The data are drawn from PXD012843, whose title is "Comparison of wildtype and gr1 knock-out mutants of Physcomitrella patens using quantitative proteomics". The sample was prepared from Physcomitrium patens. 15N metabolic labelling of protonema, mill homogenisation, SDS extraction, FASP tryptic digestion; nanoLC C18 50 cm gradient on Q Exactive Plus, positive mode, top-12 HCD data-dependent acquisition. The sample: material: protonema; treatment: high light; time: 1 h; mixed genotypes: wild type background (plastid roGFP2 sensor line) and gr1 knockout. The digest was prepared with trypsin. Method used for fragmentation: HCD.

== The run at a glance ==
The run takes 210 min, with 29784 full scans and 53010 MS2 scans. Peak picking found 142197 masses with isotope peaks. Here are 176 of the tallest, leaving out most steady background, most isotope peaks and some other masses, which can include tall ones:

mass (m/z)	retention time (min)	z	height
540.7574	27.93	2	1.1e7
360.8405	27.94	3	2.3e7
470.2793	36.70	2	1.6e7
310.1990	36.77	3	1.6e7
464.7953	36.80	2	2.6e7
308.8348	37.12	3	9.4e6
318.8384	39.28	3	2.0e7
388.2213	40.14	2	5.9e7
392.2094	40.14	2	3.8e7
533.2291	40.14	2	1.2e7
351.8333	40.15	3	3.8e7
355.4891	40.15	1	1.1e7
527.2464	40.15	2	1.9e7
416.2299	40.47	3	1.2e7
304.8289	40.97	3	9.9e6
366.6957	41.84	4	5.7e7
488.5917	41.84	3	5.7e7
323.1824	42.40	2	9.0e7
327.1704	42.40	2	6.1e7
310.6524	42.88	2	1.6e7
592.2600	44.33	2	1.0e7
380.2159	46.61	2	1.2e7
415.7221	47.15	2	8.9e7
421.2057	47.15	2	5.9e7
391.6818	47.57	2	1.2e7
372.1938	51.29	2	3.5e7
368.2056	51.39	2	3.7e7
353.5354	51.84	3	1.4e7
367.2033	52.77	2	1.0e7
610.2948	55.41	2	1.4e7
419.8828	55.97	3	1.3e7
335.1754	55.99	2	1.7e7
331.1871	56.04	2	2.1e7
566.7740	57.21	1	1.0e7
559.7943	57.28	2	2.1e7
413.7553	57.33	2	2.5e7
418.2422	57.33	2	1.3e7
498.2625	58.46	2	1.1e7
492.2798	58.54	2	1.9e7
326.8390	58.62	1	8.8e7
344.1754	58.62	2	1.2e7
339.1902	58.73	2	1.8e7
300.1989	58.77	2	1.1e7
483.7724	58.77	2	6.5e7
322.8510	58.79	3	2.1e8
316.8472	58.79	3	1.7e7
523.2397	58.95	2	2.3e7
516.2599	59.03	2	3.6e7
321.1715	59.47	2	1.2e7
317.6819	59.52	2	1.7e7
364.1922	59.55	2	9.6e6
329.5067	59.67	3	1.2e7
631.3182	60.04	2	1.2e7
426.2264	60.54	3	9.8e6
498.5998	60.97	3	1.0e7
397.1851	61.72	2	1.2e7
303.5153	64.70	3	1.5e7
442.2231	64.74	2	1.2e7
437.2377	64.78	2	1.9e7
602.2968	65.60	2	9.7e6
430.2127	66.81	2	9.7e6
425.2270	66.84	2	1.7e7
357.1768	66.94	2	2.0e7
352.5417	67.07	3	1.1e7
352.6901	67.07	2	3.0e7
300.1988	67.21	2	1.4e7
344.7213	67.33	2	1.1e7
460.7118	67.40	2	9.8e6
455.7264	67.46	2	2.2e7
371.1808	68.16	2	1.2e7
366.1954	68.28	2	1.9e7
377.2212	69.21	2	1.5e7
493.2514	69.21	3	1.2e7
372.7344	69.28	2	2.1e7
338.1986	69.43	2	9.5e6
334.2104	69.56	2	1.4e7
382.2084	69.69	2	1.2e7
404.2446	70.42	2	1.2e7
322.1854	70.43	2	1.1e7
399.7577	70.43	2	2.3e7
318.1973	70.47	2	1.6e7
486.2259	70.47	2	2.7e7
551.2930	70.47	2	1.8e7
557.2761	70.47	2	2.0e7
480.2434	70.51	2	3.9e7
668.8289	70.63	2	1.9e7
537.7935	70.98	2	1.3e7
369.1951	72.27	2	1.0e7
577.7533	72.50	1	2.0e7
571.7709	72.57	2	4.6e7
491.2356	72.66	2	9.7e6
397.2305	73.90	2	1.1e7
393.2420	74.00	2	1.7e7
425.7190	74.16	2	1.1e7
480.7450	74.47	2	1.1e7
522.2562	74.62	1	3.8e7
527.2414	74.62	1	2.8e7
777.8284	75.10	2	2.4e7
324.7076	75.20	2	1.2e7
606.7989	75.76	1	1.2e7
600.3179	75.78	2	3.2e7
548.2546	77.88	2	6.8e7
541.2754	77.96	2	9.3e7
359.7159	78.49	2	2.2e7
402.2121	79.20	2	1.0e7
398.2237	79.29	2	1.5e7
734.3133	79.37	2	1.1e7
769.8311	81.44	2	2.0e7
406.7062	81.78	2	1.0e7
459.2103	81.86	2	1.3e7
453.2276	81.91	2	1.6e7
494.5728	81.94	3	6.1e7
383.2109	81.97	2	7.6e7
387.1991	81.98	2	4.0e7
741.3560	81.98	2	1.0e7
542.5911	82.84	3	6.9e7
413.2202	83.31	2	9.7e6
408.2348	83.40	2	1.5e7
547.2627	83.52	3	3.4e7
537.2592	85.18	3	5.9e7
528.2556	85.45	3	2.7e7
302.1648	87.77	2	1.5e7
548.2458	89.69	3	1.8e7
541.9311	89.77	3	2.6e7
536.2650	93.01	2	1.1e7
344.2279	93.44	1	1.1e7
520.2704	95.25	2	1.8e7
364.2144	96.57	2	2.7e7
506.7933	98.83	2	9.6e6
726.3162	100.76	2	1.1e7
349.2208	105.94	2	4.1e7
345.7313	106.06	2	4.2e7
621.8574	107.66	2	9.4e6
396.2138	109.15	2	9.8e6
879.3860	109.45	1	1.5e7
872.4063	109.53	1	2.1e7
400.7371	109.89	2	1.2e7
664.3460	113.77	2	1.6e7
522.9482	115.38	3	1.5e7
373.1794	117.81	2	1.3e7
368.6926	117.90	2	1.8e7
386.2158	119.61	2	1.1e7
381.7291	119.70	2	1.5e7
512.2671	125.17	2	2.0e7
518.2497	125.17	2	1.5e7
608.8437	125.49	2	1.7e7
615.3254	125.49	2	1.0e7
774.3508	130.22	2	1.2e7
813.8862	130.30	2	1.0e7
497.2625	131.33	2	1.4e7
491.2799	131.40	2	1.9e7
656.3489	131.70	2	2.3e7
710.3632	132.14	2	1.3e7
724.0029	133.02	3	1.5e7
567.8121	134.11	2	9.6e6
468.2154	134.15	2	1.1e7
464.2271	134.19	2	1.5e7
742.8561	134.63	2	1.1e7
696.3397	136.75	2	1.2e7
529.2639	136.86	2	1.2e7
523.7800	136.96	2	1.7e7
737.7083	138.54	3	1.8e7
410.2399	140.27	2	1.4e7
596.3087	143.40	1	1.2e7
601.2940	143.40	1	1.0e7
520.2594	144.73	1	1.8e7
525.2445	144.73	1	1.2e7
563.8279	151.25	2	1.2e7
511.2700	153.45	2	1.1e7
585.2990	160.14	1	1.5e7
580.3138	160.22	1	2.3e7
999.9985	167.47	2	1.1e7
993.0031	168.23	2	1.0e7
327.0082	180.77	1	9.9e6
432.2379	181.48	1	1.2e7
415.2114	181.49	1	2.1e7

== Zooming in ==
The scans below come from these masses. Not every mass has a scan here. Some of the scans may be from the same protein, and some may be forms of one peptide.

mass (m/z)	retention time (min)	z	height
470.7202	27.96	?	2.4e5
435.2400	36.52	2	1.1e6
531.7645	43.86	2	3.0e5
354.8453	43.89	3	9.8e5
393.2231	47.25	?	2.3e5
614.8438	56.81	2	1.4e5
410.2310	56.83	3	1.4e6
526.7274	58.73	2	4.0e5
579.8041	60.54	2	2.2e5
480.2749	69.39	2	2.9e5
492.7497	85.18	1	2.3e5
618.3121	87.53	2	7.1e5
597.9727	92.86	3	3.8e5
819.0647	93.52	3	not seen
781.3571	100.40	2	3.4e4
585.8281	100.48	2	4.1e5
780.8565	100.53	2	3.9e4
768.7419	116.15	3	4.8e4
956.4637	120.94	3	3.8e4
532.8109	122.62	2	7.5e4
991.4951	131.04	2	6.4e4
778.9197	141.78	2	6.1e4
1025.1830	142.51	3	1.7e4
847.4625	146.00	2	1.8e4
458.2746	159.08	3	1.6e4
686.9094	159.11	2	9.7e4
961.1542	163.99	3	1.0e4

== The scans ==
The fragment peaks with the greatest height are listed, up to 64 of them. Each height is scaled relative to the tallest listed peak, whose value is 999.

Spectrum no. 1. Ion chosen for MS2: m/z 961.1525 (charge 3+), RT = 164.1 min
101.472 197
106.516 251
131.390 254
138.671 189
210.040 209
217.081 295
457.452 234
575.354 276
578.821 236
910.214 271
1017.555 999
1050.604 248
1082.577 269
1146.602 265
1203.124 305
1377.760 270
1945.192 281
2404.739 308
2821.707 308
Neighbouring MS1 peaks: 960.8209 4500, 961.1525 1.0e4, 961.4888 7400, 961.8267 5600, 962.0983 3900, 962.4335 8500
Annotation: y5 at 575.354 | y18²⁺ at 1017.555 | y20²⁺ +EE at 1146.602 | y21²⁺ +L at 1203.124
Match: SGDSELEEPIAIRPTSETVMYPIFAK with an M+1 precursor
Estimated probability: 0.60
Competing matches: -
From: proline--tRNA ligase (LOC112279202, A0A2K1L033), if the peptide is right

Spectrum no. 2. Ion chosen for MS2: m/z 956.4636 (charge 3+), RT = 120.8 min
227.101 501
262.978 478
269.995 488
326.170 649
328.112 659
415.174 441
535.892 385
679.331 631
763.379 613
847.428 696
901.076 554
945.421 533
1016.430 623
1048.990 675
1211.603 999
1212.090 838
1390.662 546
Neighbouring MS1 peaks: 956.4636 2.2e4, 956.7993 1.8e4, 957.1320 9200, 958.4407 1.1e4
Annotation: y12²⁺ at 679.331 | y14²⁺ +PA at 763.379 | y16²⁺ +PA at 847.428 | y24²⁺ at 1211.603 | b3-H2O at 328.112 | internal VPE at 326.170
Match: EESVPEVASASSPAPAPMAEEPKAEEVK with an M+1 precursor
Estimated probability: 0.60
Competing matches: -
From: Uncharacterized protein (LOC112275815, A9SVQ5), if the peptide is right

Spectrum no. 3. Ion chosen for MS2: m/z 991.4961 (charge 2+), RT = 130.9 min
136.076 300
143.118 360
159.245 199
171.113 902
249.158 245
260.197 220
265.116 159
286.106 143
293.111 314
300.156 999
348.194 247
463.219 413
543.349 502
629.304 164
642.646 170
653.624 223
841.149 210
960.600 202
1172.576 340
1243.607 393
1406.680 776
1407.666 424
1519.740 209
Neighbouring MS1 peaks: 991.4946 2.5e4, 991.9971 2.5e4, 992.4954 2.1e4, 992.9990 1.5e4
Annotation: y2 +IK at 260.197 | y5 +PSV at 543.349 | y10 at 1172.576 | y11 +A at 1243.607 | y12 +Y at 1406.680 | b2 +AV at 171.113 | b3 +E at 300.156 | b4 +Y at 463.219 | a2 at 143.118 | internal EY-CO at 265.116 | internal EY at 293.111 | internal IYA at 348.194 | imm Y at 136.076
Match: AVEYIYAEQEENPSVIK
Estimated probability: 0.99
Competing matches: -
From: Transmembrane protein (LOC112275257, A0A2K1IMB4)

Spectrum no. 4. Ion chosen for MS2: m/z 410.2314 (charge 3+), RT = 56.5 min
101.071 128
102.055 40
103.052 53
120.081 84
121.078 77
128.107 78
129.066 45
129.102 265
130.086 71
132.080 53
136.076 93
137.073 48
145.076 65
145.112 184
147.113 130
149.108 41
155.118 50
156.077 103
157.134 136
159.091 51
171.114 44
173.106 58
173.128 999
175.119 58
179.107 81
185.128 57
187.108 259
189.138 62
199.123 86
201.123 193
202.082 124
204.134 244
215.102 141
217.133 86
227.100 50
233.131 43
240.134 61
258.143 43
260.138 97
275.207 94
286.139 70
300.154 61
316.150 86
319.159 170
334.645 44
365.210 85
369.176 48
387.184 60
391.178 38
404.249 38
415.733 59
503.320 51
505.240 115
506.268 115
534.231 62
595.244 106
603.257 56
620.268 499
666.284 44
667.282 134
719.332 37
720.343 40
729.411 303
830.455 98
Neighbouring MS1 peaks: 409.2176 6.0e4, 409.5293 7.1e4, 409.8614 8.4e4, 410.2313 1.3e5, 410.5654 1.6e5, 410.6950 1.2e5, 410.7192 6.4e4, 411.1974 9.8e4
Annotation: y1 +K at 147.113 | y2 +K at 275.207 | y3 +E at 404.249 | y4 +V at 503.320 | y6 +PE at 729.411 | y6²⁺ at 365.210 | y7 +T at 830.455 | y7²⁺ at 415.733 | b2 +IA at 185.128 | b3 +D at 300.154 | y1-H2O at 129.102 | y1-NH3 at 130.086 | a2 at 157.134 | imm E at 102.055
Match: IADVTPEVEKK
Estimated probability: 0.99
Competing matches: -
From: Uncharacterized protein (LOC112275815, A9SVQ5)

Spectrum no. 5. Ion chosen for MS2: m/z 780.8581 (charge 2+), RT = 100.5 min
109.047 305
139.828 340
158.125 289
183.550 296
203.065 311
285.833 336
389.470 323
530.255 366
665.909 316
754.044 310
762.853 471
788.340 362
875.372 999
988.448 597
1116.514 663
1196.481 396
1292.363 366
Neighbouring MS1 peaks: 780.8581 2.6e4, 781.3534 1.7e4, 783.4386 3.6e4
Annotation: y4 at 530.255 | y6 +EE at 788.340 | y7 +S at 875.372 | y8 +I at 988.448 | y10 +GA at 1116.514 | b2 +SD at 203.065
Match: SDLEGAISEEPEER
Estimated probability: 0.90
Competing matches: -
From: Uncharacterized protein (PHYPA_030908, A0A2K1IAM4)

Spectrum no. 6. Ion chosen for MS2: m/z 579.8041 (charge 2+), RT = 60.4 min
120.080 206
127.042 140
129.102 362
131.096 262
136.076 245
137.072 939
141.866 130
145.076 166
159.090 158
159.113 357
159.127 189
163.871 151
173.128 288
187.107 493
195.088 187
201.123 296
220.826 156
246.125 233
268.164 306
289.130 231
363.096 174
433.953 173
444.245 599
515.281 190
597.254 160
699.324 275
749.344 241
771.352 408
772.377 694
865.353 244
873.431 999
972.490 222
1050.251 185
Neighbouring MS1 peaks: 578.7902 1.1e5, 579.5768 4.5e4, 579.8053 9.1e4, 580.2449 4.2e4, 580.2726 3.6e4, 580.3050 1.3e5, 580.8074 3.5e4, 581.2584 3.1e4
Annotation: y8 at 772.377 | y9 +T at 873.431 | y10 +V at 972.490 | b2 +VS at 187.107 | b5 +VTG at 444.245 | b6 +A at 515.281 | y1-H2O at 129.102 | y2-NH3 at 201.123 | b3-H2O at 268.164 | a2 at 159.113
Match: VSVTGAEAPEAK
Estimated probability: 0.90
Competing matches: -
From: proline--tRNA ligase (LOC112279202, A0A2K1L033)

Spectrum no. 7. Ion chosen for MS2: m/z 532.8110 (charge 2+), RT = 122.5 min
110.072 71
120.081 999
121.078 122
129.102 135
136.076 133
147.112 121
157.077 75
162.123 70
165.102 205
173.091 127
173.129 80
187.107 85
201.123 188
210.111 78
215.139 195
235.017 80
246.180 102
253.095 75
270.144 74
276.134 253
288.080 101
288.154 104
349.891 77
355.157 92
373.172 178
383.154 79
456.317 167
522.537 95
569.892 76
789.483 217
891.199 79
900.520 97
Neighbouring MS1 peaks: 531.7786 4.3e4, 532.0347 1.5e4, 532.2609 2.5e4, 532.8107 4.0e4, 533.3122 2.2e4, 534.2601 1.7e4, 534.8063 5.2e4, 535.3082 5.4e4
Annotation: y1 +K at 147.112 | y2 +V at 246.180 | y4 +PI at 456.317 | y7 +AVY at 789.483 | b2 +FQ at 276.134 | y1-H2O at 129.102 | y8-NH3 at 900.520 | imm F at 120.081 | imm Y at 136.076
Match: FQAVYPIVK
Estimated probability: 0.98
Competing matches: -
From: Uncharacterized protein (LOC112284900, A9S242)

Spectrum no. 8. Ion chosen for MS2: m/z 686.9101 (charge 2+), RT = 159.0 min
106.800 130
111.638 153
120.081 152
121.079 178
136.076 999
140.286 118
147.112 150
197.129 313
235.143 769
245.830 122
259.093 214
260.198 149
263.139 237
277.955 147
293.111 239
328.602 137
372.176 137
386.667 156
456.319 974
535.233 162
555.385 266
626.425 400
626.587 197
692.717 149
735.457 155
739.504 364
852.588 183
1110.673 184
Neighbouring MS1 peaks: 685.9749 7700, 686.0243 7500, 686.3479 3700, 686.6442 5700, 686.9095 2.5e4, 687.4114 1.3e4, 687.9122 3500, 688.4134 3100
Annotation: y1 +K at 147.112 | y2 +I at 260.198 | y4 +PV at 456.319 | y5 +V at 555.385 | y6 +A at 626.425 | y7 +L at 739.504 | y8 +L at 852.588 | y10 +EE at 1110.673 | b2 +VY at 263.139 | a2 at 235.143 | internal VP at 197.129 | internal EE at 259.093 | internal YE at 293.111 | internal EEL at 372.176 | imm Y at 136.076
Match: VYEELLAVPVIK
Estimated probability: 0.99
Competing matches: -
From: proline--tRNA ligase (LOC112279202, A0A2K1L033)

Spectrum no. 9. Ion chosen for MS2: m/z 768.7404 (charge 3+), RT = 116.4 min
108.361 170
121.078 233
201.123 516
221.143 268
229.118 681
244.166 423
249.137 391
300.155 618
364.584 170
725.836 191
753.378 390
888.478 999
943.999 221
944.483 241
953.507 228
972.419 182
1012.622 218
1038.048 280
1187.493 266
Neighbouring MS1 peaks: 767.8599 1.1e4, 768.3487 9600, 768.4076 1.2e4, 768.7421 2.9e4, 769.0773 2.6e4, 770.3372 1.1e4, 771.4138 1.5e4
Annotation: y2 +PK at 244.166 | y16²⁺ at 888.478 | y19²⁺ +AVE at 1038.048 | b2 +VE at 229.118 | b3 +A at 300.155 | y17-H2O²⁺ at 943.999 | y17-NH3²⁺ at 944.483 | a2 at 201.123
Match: VEAVEPPVETKEEVPPTVEPK with an M+1 precursor
Estimated probability: 0.60
Competing matches: -
From: Uncharacterized protein (LOC112275815, A9SVQ5), if the peptide is right

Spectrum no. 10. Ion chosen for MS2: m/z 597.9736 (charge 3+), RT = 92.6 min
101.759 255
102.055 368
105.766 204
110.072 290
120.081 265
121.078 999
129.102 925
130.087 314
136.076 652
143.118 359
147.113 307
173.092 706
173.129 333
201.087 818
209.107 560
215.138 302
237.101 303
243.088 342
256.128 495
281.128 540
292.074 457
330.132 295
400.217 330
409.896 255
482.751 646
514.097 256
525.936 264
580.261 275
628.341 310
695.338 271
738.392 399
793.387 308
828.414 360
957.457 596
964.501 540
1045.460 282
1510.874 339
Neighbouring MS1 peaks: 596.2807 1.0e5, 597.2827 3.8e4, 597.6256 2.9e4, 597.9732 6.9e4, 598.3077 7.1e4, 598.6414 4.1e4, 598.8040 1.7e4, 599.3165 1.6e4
Annotation: y1 +K at 147.113 | y3²⁺ +VV at 173.129 | y6 +YTE at 738.392 | y8 +PE at 964.501 | y8²⁺ at 482.751 | b2 +AE at 201.087 | b3 +E at 330.132 | b6 +VKA at 628.341 | b8 +EA at 828.414 | y1-H2O at 129.102 | y1-NH3 at 130.087 | a2 at 173.092 | internal KAEA at 400.217 | imm E at 102.055 | imm Y at 136.076
Match: AEEVKAEAPEYTEVVK
Estimated probability: 0.90
Competing matches: -
From: Uncharacterized protein (LOC112275815, A9SVQ5)

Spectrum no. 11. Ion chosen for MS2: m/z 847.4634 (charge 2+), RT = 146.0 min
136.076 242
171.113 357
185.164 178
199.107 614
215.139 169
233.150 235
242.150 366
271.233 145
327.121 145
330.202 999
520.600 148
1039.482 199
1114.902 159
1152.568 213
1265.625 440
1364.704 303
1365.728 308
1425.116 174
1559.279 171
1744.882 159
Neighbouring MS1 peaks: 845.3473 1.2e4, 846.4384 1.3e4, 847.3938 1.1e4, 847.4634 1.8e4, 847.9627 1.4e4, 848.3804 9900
Annotation: y2 +TL at 233.150 | y3 +P at 330.202 | b2 +TL at 215.139 | b10 at 1039.482 | b11 +I at 1152.568 | b12 +L at 1265.625 | b13 +V at 1364.704 | internal LG at 171.113 | internal PT at 199.107 | internal QI at 242.150
Match: TLGNASTEHQILVPTL
Estimated probability: 0.90
Competing matches: -
From: 4a-hydroxytetrahydrobiopterin dehydratase (LOC112293617, A9RE68)

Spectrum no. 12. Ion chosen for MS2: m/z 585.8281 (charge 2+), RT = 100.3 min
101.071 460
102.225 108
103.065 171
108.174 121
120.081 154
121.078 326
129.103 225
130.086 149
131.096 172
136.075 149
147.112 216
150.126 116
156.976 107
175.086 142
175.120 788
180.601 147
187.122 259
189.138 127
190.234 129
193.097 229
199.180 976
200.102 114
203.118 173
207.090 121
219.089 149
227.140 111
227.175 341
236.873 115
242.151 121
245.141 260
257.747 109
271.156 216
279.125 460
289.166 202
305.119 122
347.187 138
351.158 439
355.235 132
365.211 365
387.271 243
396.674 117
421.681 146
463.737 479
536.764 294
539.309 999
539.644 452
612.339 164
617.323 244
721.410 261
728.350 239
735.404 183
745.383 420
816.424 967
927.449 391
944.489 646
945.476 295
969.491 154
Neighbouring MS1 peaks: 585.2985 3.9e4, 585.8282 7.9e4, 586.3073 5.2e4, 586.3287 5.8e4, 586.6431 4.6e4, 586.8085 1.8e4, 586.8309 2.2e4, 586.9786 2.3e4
Annotation: y1 +R at 175.120 | y3 +LV at 387.271 | y5 +DD at 617.323 | y6 +Q at 745.383 | y7 +A at 816.424 | y8 +Q at 944.489 | b2 +LL at 227.175 | b3 +Q at 355.235 | y6-NH3 at 728.350 | y8-NH3 at 927.449 | y8-H2O²⁺ at 463.737 | a2 at 199.180 | imm Q at 101.071
Match: LLQAQDDLVR
Estimated probability: 0.99
Competing matches: -
From: Uncharacterized protein (LOC112294396, A9SDL8)

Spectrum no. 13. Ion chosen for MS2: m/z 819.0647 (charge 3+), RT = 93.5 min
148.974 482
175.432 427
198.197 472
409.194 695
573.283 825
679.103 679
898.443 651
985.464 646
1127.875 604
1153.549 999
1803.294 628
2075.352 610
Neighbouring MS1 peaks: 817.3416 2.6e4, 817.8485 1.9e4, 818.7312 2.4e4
Annotation: y7²⁺ at 409.194 | y9 +PA at 985.464 | y11 +PA at 1153.549 | b5 at 573.283 | b8 +PEV at 898.443
Match: KEESVPEVASASSPAPAPM[+15.9949]AEEPK with an M+1 precursor
Estimated probability: 0.60
Competing matches: -
From: Uncharacterized protein (LOC112275815, A9SVQ5), if the peptide is right

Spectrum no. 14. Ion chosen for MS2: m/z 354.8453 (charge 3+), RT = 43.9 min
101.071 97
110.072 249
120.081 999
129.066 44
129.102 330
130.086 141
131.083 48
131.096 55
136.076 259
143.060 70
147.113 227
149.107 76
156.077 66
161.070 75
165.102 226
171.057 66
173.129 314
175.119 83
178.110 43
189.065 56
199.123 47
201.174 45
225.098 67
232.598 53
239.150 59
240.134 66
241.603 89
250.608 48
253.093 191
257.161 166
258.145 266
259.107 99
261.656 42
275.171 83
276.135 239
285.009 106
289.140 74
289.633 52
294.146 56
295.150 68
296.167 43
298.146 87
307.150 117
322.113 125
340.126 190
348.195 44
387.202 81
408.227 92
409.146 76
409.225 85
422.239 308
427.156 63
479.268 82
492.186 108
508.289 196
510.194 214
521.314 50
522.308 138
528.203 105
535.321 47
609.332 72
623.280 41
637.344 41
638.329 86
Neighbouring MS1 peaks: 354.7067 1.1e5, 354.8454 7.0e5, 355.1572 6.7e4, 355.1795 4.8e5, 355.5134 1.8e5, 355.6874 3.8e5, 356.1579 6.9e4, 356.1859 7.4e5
Annotation: y1 +K at 147.113 | y2 +Q at 275.171 | y3 +F at 422.239 | y4 +L at 535.321 | b3 +SDH at 340.126 | b4 +S at 427.156 | b5 +T at 528.203 | y1-H2O at 129.102 | y1-NH3 at 130.086 | y2-H2O at 257.161 | y2-NH3 at 258.145 | b3-H2O at 322.113 | b4-H2O at 409.146 | b5-H2O at 510.194 | b6-H2O at 623.280 | imm Q at 101.071 | imm H at 110.072 | imm F at 120.081
Match: SDHSTLFQK
Estimated probability: 0.99
Competing matches: -
From: Uncharacterized protein (LOC112275815, A9SVQ5)

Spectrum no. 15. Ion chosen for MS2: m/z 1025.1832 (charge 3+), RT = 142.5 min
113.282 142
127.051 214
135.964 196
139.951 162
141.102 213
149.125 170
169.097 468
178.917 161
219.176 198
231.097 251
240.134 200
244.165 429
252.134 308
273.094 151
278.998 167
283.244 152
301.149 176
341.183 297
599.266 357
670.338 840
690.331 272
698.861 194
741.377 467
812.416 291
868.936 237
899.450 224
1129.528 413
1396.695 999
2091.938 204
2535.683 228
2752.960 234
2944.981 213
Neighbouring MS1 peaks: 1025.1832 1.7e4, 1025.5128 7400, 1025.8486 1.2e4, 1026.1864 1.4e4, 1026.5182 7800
Annotation: y2 +PK at 244.165 | y6 at 670.338 | y7 +A at 741.377 | y8 +A at 812.416 | y9 +S at 899.450 | y11 +ET at 1129.528 | y14 +PAV at 1396.695 | y14²⁺ at 698.861 | y18²⁺ at 868.936 | b2 +TE at 231.097 | b6 at 599.266 | y14-NH3²⁺ at 690.331 | internal PA-CO at 141.102 | internal PA at 169.097 | internal PAA at 240.134 | internal APAT at 341.183
Match: TEEPAAPAAVEISAPATAPAVETSAAPAEEPK
Estimated probability: 0.90
Competing matches: -
From: Uncharacterized protein (LOC112275815, A9SVQ5)

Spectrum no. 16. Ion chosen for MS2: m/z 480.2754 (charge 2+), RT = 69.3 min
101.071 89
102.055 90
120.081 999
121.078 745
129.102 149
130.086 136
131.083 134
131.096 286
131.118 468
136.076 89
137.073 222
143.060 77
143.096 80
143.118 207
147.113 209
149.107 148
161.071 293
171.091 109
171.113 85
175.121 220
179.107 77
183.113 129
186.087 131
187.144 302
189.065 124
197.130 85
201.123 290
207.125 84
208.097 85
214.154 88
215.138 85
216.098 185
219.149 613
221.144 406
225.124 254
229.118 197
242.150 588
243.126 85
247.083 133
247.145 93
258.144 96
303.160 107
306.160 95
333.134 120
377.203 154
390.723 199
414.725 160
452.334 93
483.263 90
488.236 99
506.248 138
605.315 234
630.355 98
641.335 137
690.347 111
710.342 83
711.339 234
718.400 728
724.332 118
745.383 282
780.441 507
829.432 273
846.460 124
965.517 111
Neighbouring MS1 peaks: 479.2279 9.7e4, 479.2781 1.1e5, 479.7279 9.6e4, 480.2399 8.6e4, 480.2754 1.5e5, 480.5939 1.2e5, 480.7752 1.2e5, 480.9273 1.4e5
Annotation: y1 +K at 147.113 | y3 +TE at 377.203 | y4 +E at 506.248 | y5 +V at 605.315 | y5²⁺ at 303.160 | y6 +I at 718.400 | y7 +Q at 846.460 | b2 +LQ at 242.150 | y1-H2O at 129.102 | y1-NH3 at 130.086 | y2-H2O at 258.144 | y4-H2O at 488.236 | y7-NH3 at 829.432 | y7-H2O²⁺ at 414.725 | b2-NH3 at 225.124 | a2 at 214.154 | imm Q at 101.071 | imm E at 102.055
Match: LQIVETEK
Estimated probability: 0.99
Competing matches: -
From: Uncharacterized protein (LOC112294396, A9SDL8)

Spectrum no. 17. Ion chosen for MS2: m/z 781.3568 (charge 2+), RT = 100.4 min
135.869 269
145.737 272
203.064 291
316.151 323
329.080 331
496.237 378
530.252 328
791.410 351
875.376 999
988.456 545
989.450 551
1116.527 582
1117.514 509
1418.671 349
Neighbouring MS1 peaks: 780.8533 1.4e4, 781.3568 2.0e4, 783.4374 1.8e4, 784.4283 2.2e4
Annotation: y4 at 530.252 | y7 +SEE at 875.376 | y8 +I at 988.456 | y10 +GA at 1116.527 | b2 +SD at 203.064 | b3 +L at 316.151
Match: SDLEGAISEEPEER with an M+1 precursor
Estimated probability: 0.90
Competing matches: -
From: Uncharacterized protein (PHYPA_030908, A0A2K1IAM4)

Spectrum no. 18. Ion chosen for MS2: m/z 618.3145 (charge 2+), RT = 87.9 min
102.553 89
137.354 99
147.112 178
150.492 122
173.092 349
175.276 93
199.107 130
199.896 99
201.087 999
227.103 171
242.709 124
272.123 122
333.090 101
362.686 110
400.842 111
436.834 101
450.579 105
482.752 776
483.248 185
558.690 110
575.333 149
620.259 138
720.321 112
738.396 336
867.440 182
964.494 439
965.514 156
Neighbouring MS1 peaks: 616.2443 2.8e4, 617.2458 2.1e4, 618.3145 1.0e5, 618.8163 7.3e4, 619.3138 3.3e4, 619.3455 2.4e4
Against scan 10, the neutral mass is about 556.28 Da lighter. Shared peaks include scan 10's b2, y1, y6, y8 and y8²⁺. Shifted by that mass: scan 10's b8 to 272.123 (b3 here).
Annotation: y1 +K at 147.112 | y5 at 575.333 | y6 +Y at 738.396 | y7 +E at 867.440 | y8 +P at 964.494 | y8²⁺ at 482.752 | b2 +AE at 201.087 | b3 +A at 272.123 | a2 at 173.092 | internal PE-CO at 199.107 | internal PE at 227.103
Match: AEAPEYTEVVK
Estimated probability: 0.99
Competing matches: -
From: Uncharacterized protein (LOC112275815, A9SVQ5)

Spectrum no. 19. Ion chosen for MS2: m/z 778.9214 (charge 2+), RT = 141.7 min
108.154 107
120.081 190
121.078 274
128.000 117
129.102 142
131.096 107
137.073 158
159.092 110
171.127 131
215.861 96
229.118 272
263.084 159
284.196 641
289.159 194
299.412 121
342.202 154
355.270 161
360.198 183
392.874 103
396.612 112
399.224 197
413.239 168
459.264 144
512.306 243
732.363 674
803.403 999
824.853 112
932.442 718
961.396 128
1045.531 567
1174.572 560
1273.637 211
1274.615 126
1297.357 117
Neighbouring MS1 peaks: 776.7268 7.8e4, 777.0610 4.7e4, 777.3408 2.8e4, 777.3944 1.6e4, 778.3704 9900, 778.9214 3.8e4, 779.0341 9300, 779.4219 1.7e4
Annotation: y3 +GGR at 289.159 | y4 +A at 360.198 | y5 +V at 459.264 | y8 +GTD at 732.363 | y9 +A at 803.403 | y10 +E at 932.442 | y11 +L at 1045.531 | y12 +E at 1174.572 | y13 +V at 1273.637 | b3 +LGI at 284.196 | b5 +VE at 512.306 | internal VE at 229.118 | internal IVE at 342.202 | internal GIVE at 399.224
Match: LGIVELEAGTDVAGGR
Estimated probability: 0.99
Competing matches: -
From: serine--tRNA ligase (LOC112290605, A0A7I4AHZ5)

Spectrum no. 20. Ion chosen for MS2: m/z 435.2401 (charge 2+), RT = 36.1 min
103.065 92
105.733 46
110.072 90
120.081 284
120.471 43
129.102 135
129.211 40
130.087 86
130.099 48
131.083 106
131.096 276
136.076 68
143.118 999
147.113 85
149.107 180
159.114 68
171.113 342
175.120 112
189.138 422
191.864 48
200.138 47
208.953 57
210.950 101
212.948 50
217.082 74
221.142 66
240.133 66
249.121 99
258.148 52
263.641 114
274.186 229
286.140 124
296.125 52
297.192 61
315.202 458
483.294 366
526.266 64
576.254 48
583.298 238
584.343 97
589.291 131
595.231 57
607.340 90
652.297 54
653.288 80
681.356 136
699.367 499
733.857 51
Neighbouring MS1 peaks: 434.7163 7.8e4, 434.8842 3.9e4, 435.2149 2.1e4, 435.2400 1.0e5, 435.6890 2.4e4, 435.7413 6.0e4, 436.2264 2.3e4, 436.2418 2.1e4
Annotation: y1 +K at 147.113 | y3 +PA at 315.202 | y5 +PA at 483.294 | y6 +T at 584.343 | y7 +D at 699.367 | b2 +AV at 171.113 | b3 +D at 286.140 | y1-H2O at 129.102 | y1-NH3 at 130.087 | y2-H2O at 200.138 | y3-H2O at 297.192 | y7-H2O at 681.356 | a2 at 143.118 | a3 at 258.148 | internal DT at 217.082 | internal APA at 240.133
Match: AVDTPAPAK
Estimated probability: 0.99
Competing matches: -
From: Uncharacterized protein (LOC112275815, A9SVQ5)

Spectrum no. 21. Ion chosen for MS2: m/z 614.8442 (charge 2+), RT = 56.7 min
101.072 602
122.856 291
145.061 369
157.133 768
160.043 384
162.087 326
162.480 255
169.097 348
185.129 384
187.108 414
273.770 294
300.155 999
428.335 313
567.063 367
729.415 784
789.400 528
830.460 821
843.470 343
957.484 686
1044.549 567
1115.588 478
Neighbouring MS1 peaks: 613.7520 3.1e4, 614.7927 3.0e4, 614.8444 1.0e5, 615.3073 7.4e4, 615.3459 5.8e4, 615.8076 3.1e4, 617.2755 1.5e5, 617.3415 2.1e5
Same neutral mass as scan 4, at another charge and at about the same time. The peaks in common include that scan's b2, b3, y6 and y7.
Annotation: y6 at 729.415 | y7 +T at 830.460 | y9 +DV at 1044.549 | y10 +A at 1115.588 | b2 +IA at 185.129 | b3 +D at 300.155 | a2 at 157.133
Match: IADVTPEVEKK
Estimated probability: 0.99
Competing matches: -
From: Uncharacterized protein (LOC112275815, A9SVQ5)

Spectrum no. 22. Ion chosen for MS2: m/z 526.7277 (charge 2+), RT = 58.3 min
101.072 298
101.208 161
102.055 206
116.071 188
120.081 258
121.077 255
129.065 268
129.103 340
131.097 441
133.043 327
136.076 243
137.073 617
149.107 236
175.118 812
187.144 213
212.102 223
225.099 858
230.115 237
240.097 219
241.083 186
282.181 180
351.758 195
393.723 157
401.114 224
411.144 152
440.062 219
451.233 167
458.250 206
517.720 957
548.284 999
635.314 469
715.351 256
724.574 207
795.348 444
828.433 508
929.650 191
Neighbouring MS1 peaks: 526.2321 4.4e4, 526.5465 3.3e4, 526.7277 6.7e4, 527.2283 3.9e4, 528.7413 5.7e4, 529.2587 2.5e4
Annotation: y1 +R at 175.118 | y3 +FE at 451.233 | y4 +P at 548.284 | y5 +S at 635.314 | y6 +C[+57.0215] at 795.348 | b2-H2O at 240.097 | b2-NH3 at 241.083 | b3-NH3 at 401.114 | a1 at 101.072 | a2 at 230.115 | precursor-H2O²⁺ at 517.720 | imm E at 102.055 | imm F at 120.081 | imm C(cam) at 133.043
Match: QEC[+57.0215]SPFER
Estimated probability: 0.99
Competing matches: -
From: Endoplasmic reticulum transmembrane protein (LOC112284360, A0A2K1KCJ7)

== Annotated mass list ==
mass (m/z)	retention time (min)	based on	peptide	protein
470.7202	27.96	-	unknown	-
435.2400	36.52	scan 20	AVDTPAPAK	Uncharacterized protein (A9SVQ5)
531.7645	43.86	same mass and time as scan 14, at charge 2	SDHSTLFQK	Uncharacterized protein (A9SVQ5)
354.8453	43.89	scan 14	SDHSTLFQK	Uncharacterized protein (A9SVQ5)
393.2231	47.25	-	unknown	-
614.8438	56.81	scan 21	IADVTPEVEKK	Uncharacterized protein (A9SVQ5)
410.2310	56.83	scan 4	IADVTPEVEKK	Uncharacterized protein (A9SVQ5)
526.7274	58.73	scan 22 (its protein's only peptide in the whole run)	QEC[+57.0215]SPFER	Endoplasmic reticulum transmembrane protein (A0A2K1KCJ7) (rests on one peptide)
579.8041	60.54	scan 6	VSVTGAEAPEAK	proline--tRNA ligase (A0A2K1L033)
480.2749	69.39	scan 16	LQIVETEK	Uncharacterized protein (A9SDL8)
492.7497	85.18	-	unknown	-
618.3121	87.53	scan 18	AEAPEYTEVVK	Uncharacterized protein (A9SVQ5)
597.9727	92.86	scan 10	AEEVKAEAPEYTEVVK	Uncharacterized protein (A9SVQ5)
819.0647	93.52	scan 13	KEESVPEVASASSPAPAPM[+15.9949]AEEPK with an M+1 precursor (uncertain)	Uncharacterized protein (A9SVQ5), if the peptide is right
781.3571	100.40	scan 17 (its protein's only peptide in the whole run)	SDLEGAISEEPEER with an M+1 precursor	Uncharacterized protein (A0A2K1IAM4) (rests on one peptide)
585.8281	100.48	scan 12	LLQAQDDLVR	Uncharacterized protein (A9SDL8)
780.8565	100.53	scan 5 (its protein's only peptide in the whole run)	SDLEGAISEEPEER	Uncharacterized protein (A0A2K1IAM4) (rests on one peptide)
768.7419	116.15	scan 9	VEAVEPPVETKEEVPPTVEPK with an M+1 precursor (uncertain)	Uncharacterized protein (A9SVQ5), if the peptide is right
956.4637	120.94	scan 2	EESVPEVASASSPAPAPMAEEPKAEEVK with an M+1 precursor (uncertain)	Uncharacterized protein (A9SVQ5), if the peptide is right
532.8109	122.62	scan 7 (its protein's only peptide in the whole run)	FQAVYPIVK	Uncharacterized protein (A9S242) (rests on one peptide)
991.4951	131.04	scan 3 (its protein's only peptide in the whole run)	AVEYIYAEQEENPSVIK	Transmembrane protein (A0A2K1IMB4) (rests on one peptide)
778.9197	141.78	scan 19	LGIVELEAGTDVAGGR	serine--tRNA ligase (A0A7I4AHZ5)
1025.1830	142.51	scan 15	TEEPAAPAAVEISAPATAPAVETSAAPAEEPK	Uncharacterized protein (A9SVQ5)
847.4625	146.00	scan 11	TLGNASTEHQILVPTL	4a-hydroxytetrahydrobiopterin dehydratase (A9RE68)
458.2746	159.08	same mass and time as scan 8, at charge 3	VYEELLAVPVIK	proline--tRNA ligase (A0A2K1L033)
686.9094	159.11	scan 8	VYEELLAVPVIK	proline--tRNA ligase (A0A2K1L033)
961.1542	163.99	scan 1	SGDSELEEPIAIRPTSETVMYPIFAK with an M+1 precursor (uncertain)	proline--tRNA ligase (A0A2K1L033), if the peptide is right

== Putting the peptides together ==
- Scans 4, 10, 14, 15, 18, 20 and 21: 6 peptides of Uncharacterized protein (LOC112275815, A9SVQ5). These scans cover residues 8-18, 42-89 and 111-128 of its 365 residues. Scans 2, 9 and 13 may belong here too.
- Scans 6 and 8: 2 peptides of proline--tRNA ligase (LOC112279202, A0A2K1L033). These scans cover residues 25-36 and 257-268 of its 567 residues. Scan 1 may belong here too.
- Scans 12 and 16: 2 peptides of Uncharacterized protein (LOC112294396, A9SDL8). These scans cover residues 41-48 and 81-90 of its 233 residues.